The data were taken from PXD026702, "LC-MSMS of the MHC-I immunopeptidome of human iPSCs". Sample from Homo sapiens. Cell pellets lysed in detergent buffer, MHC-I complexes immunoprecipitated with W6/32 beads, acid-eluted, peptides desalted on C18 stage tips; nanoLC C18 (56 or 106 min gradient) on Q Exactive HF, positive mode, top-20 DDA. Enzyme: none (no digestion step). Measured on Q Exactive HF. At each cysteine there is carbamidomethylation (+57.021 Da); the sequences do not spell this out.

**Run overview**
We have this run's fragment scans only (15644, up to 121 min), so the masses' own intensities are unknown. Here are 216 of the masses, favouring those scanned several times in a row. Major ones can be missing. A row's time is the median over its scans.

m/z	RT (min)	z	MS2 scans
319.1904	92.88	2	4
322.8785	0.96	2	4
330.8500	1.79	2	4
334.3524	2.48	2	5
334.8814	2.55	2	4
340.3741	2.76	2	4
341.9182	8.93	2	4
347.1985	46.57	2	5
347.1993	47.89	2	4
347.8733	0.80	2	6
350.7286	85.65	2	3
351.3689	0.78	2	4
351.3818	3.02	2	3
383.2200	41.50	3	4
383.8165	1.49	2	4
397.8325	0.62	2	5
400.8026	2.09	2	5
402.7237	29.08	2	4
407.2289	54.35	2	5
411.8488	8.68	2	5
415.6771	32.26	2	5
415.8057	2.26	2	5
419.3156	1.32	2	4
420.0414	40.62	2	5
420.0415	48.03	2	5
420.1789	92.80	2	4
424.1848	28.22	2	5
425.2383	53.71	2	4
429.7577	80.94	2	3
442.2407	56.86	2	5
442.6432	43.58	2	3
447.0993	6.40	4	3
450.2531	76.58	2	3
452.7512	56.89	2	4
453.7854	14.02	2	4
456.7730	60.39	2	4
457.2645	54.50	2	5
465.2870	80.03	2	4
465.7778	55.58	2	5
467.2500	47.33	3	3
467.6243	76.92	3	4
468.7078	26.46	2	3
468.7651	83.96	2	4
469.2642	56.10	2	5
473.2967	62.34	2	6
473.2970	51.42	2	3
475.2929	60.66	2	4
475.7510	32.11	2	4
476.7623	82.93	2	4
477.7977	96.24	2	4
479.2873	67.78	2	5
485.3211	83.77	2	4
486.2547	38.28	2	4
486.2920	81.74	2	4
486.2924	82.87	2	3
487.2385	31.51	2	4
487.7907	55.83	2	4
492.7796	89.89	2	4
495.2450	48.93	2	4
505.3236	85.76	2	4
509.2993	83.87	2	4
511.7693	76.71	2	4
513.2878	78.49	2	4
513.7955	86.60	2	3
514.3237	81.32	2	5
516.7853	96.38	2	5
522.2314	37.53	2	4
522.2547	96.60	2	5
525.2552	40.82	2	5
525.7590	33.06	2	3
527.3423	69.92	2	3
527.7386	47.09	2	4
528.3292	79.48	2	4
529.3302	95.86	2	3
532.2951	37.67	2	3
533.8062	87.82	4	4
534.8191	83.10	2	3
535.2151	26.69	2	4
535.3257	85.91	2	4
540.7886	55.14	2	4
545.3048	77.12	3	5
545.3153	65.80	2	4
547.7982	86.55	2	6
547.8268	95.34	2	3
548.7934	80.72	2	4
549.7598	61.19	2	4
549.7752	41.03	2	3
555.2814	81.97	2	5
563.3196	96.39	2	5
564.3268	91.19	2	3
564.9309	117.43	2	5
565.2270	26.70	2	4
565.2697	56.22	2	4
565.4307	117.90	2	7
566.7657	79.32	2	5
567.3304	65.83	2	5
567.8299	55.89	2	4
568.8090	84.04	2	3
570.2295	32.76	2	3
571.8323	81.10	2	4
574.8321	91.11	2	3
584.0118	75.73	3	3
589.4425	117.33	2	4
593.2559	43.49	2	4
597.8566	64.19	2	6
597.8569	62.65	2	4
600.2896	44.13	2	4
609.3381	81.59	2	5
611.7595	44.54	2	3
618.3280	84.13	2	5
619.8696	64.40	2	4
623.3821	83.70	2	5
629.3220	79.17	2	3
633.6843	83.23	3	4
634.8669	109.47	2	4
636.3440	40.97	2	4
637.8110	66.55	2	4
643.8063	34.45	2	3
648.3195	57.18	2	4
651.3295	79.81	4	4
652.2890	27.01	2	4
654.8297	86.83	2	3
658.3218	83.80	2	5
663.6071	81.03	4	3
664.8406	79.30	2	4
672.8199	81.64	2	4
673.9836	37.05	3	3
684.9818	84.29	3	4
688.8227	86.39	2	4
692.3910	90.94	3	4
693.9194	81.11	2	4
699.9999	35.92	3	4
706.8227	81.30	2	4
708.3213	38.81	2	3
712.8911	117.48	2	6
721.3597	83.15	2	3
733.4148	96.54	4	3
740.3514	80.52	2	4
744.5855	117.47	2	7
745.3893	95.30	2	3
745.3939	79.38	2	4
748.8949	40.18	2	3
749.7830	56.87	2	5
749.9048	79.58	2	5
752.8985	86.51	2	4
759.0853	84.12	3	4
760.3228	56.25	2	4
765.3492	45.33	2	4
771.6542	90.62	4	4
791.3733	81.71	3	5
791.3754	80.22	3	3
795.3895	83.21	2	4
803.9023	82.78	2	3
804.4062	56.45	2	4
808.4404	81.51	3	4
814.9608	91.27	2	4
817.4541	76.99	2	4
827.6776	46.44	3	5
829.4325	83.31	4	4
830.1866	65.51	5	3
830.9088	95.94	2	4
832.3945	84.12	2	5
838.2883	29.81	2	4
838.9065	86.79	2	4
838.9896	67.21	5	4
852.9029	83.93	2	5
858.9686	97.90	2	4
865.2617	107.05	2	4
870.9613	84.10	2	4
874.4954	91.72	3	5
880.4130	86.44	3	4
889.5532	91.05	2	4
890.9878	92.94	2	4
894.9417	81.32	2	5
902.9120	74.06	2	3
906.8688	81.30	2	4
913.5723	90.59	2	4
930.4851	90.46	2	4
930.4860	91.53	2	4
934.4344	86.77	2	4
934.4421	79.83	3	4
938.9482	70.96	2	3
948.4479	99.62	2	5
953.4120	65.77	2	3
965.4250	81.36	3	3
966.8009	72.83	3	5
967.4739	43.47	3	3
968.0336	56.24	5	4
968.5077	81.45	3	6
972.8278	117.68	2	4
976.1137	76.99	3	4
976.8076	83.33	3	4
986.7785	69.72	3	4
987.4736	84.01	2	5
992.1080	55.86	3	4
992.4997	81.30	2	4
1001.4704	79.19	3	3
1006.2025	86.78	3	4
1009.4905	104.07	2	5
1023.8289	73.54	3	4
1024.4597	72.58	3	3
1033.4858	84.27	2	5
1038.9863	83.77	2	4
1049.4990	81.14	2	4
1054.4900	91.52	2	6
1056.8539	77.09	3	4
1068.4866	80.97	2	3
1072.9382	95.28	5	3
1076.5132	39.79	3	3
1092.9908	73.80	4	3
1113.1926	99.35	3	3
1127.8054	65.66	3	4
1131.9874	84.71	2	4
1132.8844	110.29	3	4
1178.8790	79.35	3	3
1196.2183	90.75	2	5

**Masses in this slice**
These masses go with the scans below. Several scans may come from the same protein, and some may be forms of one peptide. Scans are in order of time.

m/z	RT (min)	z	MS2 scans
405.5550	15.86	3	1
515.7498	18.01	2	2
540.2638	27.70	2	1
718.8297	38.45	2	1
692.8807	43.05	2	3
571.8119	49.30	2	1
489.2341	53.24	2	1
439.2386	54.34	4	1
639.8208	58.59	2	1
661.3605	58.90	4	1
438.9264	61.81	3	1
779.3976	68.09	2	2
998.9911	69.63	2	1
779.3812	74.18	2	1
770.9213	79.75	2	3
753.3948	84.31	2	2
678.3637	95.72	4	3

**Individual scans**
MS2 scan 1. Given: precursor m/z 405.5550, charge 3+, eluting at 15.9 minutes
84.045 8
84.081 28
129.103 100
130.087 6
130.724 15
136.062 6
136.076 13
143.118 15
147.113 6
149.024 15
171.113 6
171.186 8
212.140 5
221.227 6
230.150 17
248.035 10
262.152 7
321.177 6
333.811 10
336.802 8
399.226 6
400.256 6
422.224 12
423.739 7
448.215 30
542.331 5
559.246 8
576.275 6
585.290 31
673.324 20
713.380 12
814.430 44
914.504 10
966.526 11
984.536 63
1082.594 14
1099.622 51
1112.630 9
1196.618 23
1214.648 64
Putative IDs:
1. DGKKLPQGESR (99%)
Protein: LINE-1 type transposase domain-containing protein 1 (L1TD1, Q5T7N2)
Matched peaks: {"84.05": "imm(E-H2O)", "84.08": "imm(K-NH3)", "262.15": "y2", "448.22": "y4", "542.33": "b5", "559.25": "y5-NH3", "576.28": "y5", "673.32": "y6", "914.50": "y8", "1082.59": "y10-NH3", "1099.62": "y10", "1214.65": "prec"}

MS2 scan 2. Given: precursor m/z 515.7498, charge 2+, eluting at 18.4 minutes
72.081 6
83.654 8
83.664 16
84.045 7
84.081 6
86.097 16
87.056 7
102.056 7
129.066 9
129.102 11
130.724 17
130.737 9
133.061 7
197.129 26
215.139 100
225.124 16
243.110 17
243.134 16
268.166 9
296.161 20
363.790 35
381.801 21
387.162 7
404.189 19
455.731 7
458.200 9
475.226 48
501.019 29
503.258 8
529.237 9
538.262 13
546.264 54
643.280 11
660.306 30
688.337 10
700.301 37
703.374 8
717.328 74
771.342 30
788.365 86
Putative IDs:
1. ELAGNAARDN (99%)
Protein: Histone H2A type 1 (H2AC11, P0C0S8) (or a close relative)
Matched peaks: {"84.05": "imm(E-H2O)", "86.10": "imm(L/I)", "87.06": "imm(N)", "102.06": "a1", "129.07": "AG internal", "133.06": "y1", "215.14": "a2", "225.12": "b2-H2O", "243.11": "AGN internal", "243.13": "b2", "296.16": "b3-H2O", "387.16": "y3-NH3", "404.19": "y3", "458.20": "y4-NH3", "475.23": "y4", "529.24": "y5-NH3", "538.26": "b6-H2O", "546.26": "y5", "643.28": "y6-NH3", "660.31": "y6", "700.30": "y7-NH3", "717.33": "y7", "771.34": "y8-NH3", "788.37": "y8"}

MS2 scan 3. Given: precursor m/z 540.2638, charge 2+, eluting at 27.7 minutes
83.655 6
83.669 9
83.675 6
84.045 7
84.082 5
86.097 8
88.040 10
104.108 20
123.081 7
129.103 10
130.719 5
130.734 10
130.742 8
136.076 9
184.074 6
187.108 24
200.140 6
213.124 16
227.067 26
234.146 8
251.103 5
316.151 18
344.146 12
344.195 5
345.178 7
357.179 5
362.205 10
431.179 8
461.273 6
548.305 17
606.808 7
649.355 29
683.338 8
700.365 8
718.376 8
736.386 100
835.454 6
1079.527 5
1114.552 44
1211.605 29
Putative IDs:
1. [Acetyl]-SDVSTSVQSK (99%)
Protein: LINE-1 type transposase domain-containing protein 1 (L1TD1, Q5T7N2)
Matched peaks: {"84.05": "imm(Q-NH3)", "84.08": "imm(K-NH3)", "88.04": "imm(D)", "129.10": "y1-H2O", "187.11": "VS internal", "227.07": "b2-H2O", "234.15": "y2", "316.15": "a3", "344.15": "b3", "344.20": "y3-H2O", "345.18": "y3-NH3", "362.21": "y3", "431.18": "b4", "461.27": "y4", "548.31": "y5", "649.36": "y6", "718.38": "y7-H2O", "736.39": "y7", "835.45": "y8", "1079.53": "prec"}

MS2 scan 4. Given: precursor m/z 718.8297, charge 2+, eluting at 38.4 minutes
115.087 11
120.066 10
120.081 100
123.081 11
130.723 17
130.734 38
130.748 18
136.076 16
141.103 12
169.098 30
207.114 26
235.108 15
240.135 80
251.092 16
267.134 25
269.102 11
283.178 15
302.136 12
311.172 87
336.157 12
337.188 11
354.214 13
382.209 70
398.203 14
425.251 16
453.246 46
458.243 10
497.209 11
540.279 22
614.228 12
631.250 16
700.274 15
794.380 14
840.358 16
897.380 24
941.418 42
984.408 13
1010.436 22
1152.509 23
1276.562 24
Putative IDs: no confident match

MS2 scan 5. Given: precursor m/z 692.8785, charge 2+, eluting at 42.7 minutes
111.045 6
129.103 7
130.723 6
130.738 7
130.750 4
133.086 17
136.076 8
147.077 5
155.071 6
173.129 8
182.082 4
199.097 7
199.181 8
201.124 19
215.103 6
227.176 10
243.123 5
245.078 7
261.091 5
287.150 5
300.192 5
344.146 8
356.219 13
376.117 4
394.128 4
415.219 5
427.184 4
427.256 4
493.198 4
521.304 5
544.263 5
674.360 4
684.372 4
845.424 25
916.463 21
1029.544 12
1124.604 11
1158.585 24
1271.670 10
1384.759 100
Putative IDs:
1. ILELAGNAARDNK (99%)
Protein: Histone H2A type 1 (H2AC11, P0C0S8) (or a close relative)
Matched peaks: {"129.10": "y1-H2O", "199.18": "a2", "227.18": "b2", "356.22": "b3", "427.26": "LELA internal", "674.36": "y6", "684.37": "prec-NH3 2+", "845.42": "y8", "916.46": "y9", "1029.54": "y10", "1124.60": "b11", "1158.59": "y11", "1271.67": "y12", "1384.76": "prec"}

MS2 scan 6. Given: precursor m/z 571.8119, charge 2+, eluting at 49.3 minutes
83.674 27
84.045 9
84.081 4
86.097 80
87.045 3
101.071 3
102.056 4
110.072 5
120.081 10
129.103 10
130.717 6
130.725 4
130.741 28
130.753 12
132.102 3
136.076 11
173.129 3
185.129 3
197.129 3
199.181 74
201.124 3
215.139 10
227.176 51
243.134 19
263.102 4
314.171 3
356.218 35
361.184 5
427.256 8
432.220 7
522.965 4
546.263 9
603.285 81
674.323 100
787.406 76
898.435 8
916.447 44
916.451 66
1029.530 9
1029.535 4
Compared with scan 5, the neutral mass is about 242.13 Da lighter. Recurring here: that scan's b2 and b3. Moved by the same mass: that scan's y6 to 432.22 (y4 here), y8 to 603.29 (y6 here), y9 to 674.32 (y7 here), y10 to 787.41 (y8 here), y11 to 916.45 (y9 here).
Putative IDs:
1. ILELAGNAARD (99%)
Protein: Histone H2A type 1 (H2AC11, P0C0S8) (or a close relative)
Matched peaks: {"84.05": "imm(E-H2O)", "86.10": "imm(L/I)", "102.06": "imm(E)", "185.13": "LA internal", "199.18": "a2", "215.14": "LE-CO internal", "227.18": "b2", "243.13": "LE internal", "314.17": "ELA internal", "356.22": "b3", "361.18": "y3", "427.26": "LELA internal", "432.22": "y4", "546.26": "y5", "603.29": "y6", "674.32": "y7", "787.41": "y8", "898.44": "y9-H2O", "916.45": "y9", "1029.54": "y10"}

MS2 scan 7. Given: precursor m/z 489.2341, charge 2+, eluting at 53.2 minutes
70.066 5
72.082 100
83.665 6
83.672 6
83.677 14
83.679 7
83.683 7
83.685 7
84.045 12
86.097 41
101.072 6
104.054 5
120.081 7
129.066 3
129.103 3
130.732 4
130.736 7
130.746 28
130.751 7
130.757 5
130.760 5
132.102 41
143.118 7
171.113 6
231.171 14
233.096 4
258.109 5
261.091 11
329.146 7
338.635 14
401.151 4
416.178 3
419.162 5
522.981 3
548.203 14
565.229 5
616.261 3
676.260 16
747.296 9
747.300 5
Putative IDs:
1. MESAEQAVL (99%)
Protein: Drebrin (DBN1, Q16643)
Matched peaks: {"72.08": "imm(V)", "84.05": "imm(E-H2O)", "86.10": "imm(L/I)", "101.07": "imm(Q)", "104.05": "imm(M)", "132.10": "y1", "143.12": "AV-CO internal", "171.11": "AV internal", "231.17": "y2", "233.10": "a2", "258.11": "EQ internal", "261.09": "b2", "329.15": "AEQ internal", "401.15": "b4-H2O", "416.18": "SAEQ internal", "419.16": "b4", "548.20": "b5", "676.26": "b6", "747.30": "b7"}

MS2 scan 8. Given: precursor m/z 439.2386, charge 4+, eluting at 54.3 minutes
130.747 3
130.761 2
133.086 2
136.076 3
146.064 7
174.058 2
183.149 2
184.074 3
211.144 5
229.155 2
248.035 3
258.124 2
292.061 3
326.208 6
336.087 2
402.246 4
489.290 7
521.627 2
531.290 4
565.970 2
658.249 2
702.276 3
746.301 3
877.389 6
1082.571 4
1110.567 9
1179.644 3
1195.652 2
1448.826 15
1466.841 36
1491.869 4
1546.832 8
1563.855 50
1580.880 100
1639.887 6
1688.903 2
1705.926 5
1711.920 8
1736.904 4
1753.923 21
Putative IDs:
1. [Acetyl]-MDMKRRIHLELRN (90%)
Protein: Acidic leucine-rich nuclear phosphoprotein 32 family member B (ANP32B, Q92688)
Matched peaks: {"146.06": "a1", "174.06": "b1", "402.25": "y3", "489.29": "y11 3+", "531.29": "y4", "1082.57": "a8", "1110.57": "b8", "1448.83": "y11-NH3", "1563.86": "y12-NH3", "1580.88": "y12", "1753.92": "prec"}

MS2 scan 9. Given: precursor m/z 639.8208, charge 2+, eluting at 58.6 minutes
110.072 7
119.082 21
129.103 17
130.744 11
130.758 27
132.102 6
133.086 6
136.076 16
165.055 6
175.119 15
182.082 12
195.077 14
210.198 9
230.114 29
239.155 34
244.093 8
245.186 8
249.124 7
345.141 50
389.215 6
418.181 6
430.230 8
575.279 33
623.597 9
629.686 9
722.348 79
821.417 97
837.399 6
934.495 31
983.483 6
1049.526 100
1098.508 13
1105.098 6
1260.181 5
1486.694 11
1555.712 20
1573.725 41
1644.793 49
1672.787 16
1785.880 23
Putative IDs:
1. TQDIVFGEVDR (99%)
Protein: NADH dehydrogenase [ubiquinone] iron-sulfur protein 2, mitochondrial (NDUFS2, O75306)
Matched peaks: {"175.12": "y1", "230.11": "b2", "244.09": "QD internal", "345.14": "b3", "389.22": "y3", "575.28": "y5", "722.35": "y6", "821.42": "y7", "934.50": "y8", "1049.53": "y9"}

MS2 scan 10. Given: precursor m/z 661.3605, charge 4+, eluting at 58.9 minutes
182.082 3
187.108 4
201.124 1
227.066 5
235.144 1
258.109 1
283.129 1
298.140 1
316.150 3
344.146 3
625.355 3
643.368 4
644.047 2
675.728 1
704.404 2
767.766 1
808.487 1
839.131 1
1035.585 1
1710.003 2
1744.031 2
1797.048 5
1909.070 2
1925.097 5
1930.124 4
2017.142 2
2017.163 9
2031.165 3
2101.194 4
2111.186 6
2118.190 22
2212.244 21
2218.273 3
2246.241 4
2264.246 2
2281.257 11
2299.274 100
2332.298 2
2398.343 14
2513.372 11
Compared with scan 3, the neutral mass is about 1562.90 Da heavier. Shared peaks include scan 3's b3. Moved by the same mass: scan 3's y2 to 1797.05 (y15 here), y3 to 1925.10 (y16 here), y5 to 2111.19 (y18 here), y6 to 2212.24 (y19 here), y7 to 2299.27 (y20 here).
Putative IDs:
1. [Acetyl]-SDVSTSVQSKFARLAKKKENITY (90%)
Protein: LINE-1 type transposase domain-containing protein 1 (L1TD1, Q5T7N2)
Matched peaks: {"182.08": "y1", "187.11": "VS internal", "227.07": "b2-H2O", "283.13": "y2", "316.15": "a3", "344.15": "b3", "704.40": "y18 3+", "1710.00": "y14", "1797.05": "y15", "1925.10": "y16", "2111.19": "y18", "2212.24": "y19", "2281.26": "y20-H2O", "2299.27": "y20", "2398.34": "y21", "2513.37": "y22"}

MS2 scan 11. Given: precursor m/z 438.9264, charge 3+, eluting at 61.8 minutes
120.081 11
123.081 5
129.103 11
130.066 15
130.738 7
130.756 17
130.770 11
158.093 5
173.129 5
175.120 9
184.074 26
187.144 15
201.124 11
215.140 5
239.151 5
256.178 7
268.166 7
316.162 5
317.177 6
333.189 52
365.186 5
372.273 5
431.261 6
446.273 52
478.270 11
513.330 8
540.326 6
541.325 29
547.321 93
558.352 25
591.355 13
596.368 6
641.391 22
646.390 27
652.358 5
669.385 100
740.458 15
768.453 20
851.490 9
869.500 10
Putative IDs:
1. VRVWQVTIGTR (99%)
Protein: Small ribosomal subunit protein RACK1 (RACK1, P63244)
Matched peaks: {"158.09": "y1-NH3", "173.13": "VT-CO internal", "175.12": "y1", "187.14": "TI-CO internal", "201.12": "VT internal", "215.14": "TI internal", "239.15": "b2-NH3", "256.18": "b2", "316.16": "y3-NH3", "333.19": "y3", "446.27": "y4", "513.33": "a4", "541.33": "b4", "547.32": "y5", "641.39": "a5", "646.39": "y6", "652.36": "b5-NH3", "669.39": "b5", "740.46": "a6", "768.45": "b6", "851.49": "b7-H2O", "869.50": "b7"}

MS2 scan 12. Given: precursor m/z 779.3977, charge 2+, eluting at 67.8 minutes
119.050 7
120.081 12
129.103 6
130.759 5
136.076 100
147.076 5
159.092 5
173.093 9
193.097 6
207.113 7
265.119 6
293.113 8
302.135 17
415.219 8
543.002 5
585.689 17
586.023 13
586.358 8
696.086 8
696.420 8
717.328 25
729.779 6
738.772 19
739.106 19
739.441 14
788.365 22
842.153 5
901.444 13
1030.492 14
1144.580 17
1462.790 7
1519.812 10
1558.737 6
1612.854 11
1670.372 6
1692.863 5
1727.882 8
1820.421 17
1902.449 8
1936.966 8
Putative IDs:
1. TAEILELAGNAARDN (99%)
Protein: Histone H2A type 1 (H2AC11, P0C0S8) (or a close relative)
Matched peaks: {"173.09": "b2", "302.14": "b3", "415.22": "b4", "717.33": "y7", "788.37": "y8", "901.44": "y9", "1030.49": "y10"}

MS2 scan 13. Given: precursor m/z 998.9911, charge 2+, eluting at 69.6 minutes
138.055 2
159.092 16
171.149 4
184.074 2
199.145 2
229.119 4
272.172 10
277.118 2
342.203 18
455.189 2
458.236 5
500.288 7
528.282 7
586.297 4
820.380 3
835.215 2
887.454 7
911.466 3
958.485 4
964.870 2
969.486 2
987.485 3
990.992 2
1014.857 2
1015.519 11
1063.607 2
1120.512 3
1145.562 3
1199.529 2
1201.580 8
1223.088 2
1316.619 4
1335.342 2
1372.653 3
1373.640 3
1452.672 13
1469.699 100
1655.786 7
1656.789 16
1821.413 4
Putative IDs:
1. IDLWPGNGEGASTLQGEPR (99%)
Protein: Drebrin (DBN1, Q16643)
Matched peaks: {"159.09": "imm(W)", "229.12": "b2", "272.17": "y2", "342.20": "b3", "455.19": "PGNGE internal", "458.24": "y4", "500.29": "a4", "528.28": "b4", "586.30": "y5", "887.45": "y8", "1015.52": "y10", "1201.58": "y12", "1372.65": "y14", "1452.67": "y15-NH3", "1469.70": "y15", "1655.79": "y16"}

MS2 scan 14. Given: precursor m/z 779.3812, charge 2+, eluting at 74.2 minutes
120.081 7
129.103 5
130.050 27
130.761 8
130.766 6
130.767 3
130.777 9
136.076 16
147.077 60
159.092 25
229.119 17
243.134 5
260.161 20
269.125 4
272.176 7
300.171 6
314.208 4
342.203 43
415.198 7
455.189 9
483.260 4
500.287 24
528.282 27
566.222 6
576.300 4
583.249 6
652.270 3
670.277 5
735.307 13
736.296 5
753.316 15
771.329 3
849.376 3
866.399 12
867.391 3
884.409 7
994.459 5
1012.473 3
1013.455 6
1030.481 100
Relative to scan 13, this peptide measures about 439.22 Da lighter. The peaks in common include scan 13's b2, b3 and b4. Moved by the same mass: that scan's y5 to 147.08 (y1 here), y10 to 576.30 (y6 here), y15 to 1030.48 (y11 here).
Putative IDs:
1. IDLWPGNGEGASTLQ (90%)
Protein: Drebrin (DBN1, Q16643)
Matched peaks: {"130.05": "y1-NH3", "147.08": "y1", "159.09": "imm(W)", "229.12": "b2", "243.13": "y2-NH3", "260.16": "y2", "269.13": "PGN internal", "272.18": "LW-CO internal", "300.17": "LW internal", "314.21": "a3", "342.20": "b3", "415.20": "DLW internal", "455.19": "PGNGE internal", "500.29": "a4", "528.28": "b4", "576.30": "y6", "1012.47": "y11-H2O", "1013.46": "y11-NH3", "1030.48": "y11"}

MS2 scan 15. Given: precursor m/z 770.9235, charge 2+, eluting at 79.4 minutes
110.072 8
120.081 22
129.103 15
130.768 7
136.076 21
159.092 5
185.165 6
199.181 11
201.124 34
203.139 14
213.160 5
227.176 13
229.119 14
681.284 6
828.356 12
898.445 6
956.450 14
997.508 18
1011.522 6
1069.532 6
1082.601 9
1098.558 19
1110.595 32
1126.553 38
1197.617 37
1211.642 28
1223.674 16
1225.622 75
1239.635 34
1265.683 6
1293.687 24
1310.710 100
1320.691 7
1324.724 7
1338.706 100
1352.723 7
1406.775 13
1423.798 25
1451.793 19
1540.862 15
Putative IDs:
1. DLGEEHFKGLVLIA (98%)
Protein: Albumin (ALB, P02769, Bos taurus), a common contaminant
Matched peaks: {"110.07": "imm(H)", "120.08": "imm(F)", "185.17": "LV-CO internal", "199.18": "LI-CO internal", "201.12": "a2", "203.14": "y2", "213.16": "LV internal", "227.18": "LI internal", "229.12": "b2", "681.28": "b6", "828.36": "b7", "956.45": "b8", "1098.56": "a10", "1126.55": "b10", "1225.62": "b11", "1310.71": "a12", "1320.69": "b12-H2O", "1338.71": "b12", "1423.80": "a13", "1451.79": "b13"}

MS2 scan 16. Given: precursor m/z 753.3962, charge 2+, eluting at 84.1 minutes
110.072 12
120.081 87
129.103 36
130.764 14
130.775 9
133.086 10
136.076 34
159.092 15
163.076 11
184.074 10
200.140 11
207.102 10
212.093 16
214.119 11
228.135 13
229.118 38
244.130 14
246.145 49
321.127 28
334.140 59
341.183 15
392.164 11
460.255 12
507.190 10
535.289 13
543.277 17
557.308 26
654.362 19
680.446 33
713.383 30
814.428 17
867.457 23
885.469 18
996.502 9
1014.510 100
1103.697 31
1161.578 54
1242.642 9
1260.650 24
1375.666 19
Putative IDs:
1. DGKIEGLTAEFVNL (99%)
Protein: Acidic leucine-rich nuclear phosphoprotein 32 family member B (ANP32B, Q92688)
Matched peaks: {"120.08": "imm(F)", "214.12": "VN internal", "228.14": "y2-H2O", "229.12": "y2-NH3", "246.15": "y2", "543.28": "b5", "713.38": "b7", "814.43": "b8", "867.46": "b9-H2O", "885.47": "b9", "996.50": "b10-H2O", "1014.51": "b10", "1161.58": "b11", "1242.64": "b12-H2O", "1260.65": "b12"}

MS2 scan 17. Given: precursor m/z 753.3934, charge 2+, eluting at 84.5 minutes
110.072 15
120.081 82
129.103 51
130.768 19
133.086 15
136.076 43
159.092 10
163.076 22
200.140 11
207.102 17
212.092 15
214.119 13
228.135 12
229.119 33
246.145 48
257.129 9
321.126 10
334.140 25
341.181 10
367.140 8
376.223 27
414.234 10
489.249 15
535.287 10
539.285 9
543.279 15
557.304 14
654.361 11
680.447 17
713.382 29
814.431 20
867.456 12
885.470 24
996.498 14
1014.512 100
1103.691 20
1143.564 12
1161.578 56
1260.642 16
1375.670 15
The same precursor as scan 16 and at about the same time. The peaks in common include that scan's b5, b7, b8, b9, b10, b11, b12 and y2.
Putative IDs:
1. DGKIEGLTAEFVNL (99%)
Protein: Acidic leucine-rich nuclear phosphoprotein 32 family member B (ANP32B, Q92688)
Matched peaks: {"120.08": "imm(F)", "214.12": "VN internal", "228.14": "y2-H2O", "229.12": "y2-NH3", "246.15": "y2", "414.23": "b4", "543.28": "b5", "713.38": "b7", "814.43": "b8", "867.46": "b9-H2O", "885.47": "b9", "996.50": "b10-H2O", "1014.51": "b10", "1143.56": "b11-H2O", "1161.58": "b11", "1260.64": "b12"}

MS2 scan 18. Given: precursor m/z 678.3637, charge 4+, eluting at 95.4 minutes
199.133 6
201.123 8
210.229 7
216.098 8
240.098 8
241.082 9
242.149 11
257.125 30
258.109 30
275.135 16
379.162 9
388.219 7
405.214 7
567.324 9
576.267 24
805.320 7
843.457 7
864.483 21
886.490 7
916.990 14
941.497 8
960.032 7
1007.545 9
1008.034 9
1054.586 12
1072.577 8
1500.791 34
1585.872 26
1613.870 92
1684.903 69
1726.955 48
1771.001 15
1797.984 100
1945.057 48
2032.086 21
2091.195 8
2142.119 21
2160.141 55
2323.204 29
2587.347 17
Putative IDs:
1. FKDLGEEHFKGLVLIAFSQYLQQ (90%)
Protein: Albumin (ALB, P02769, Bos taurus), a common contaminant
Matched peaks: {"216.10": "SQ internal", "242.15": "LQ internal", "257.13": "y2-H2O", "258.11": "y2-NH3", "275.14": "y2", "379.16": "SQY internal", "388.22": "y3", "405.21": "QYL internal", "1007.55": "b18-H2O 2+", "1008.03": "b18-NH3 2+", "1500.79": "b13", "1585.87": "a14", "1613.87": "b14", "1726.96": "b15", "1797.98": "b16", "1945.06": "b17", "2032.09": "b18", "2142.12": "b19-H2O", "2160.14": "b19", "2323.20": "b20"}

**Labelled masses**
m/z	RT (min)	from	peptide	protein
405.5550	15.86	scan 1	DGKKLPQGESR	L1TD1
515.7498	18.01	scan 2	ELAGNAARDN	H2AC11 (or a close relative)
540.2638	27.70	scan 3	[Acetyl]-SDVSTSVQSK	L1TD1
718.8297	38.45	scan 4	unknown	-
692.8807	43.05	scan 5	ILELAGNAARDNK	H2AC11 (or a close relative)
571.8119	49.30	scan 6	ILELAGNAARD	H2AC11 (or a close relative)
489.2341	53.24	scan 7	MESAEQAVL	DBN1
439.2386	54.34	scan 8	[Acetyl]-MDMKRRIHLELRN	ANP32B
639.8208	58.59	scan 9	TQDIVFGEVDR	NDUFS2
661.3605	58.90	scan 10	[Acetyl]-SDVSTSVQSKFARLAKKKENITY	L1TD1
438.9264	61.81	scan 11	VRVWQVTIGTR	RACK1
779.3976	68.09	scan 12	TAEILELAGNAARDN	H2AC11 (or a close relative)
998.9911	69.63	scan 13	IDLWPGNGEGASTLQGEPR	DBN1
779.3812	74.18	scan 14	IDLWPGNGEGASTLQ	DBN1
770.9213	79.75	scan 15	DLGEEHFKGLVLIA	ALB of Bos taurus, a contaminant
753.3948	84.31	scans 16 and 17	DGKIEGLTAEFVNL	ANP32B
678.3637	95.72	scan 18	FKDLGEEHFKGLVLIAFSQYLQQ	ALB of Bos taurus, a contaminant

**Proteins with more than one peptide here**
- Scans 1, 3 and 10: 3 peptides of LINE-1 type transposase domain-containing protein 1 (L1TD1, Q5T7N2). These scans cover residues 2-24 and 156-166 of its 865 residues.
- Scans 2, 5, 6 and 12: 4 peptides of Histone H2A type 1 (H2AC11, P0C0S8). These scans cover residues 60-75 of its 130 residues. Each could also come from a close relative.
- Scans 7, 13 and 14: 3 peptides of Drebrin (DBN1, Q16643). These scans cover residues 424-432 and 476-494 of its 649 residues.
- Scans 8, 16 and 17: 2 peptides of Acidic leucine-rich nuclear phosphoprotein 32 family member B (ANP32B, Q92688). These scans cover residues 1-13 and 31-44 of its 251 residues.
- Scans 15 and 18: 2 peptides of Albumin (ALB, P02769, Bos taurus), a common contaminant. These scans cover residues 35-57 of its 607 residues.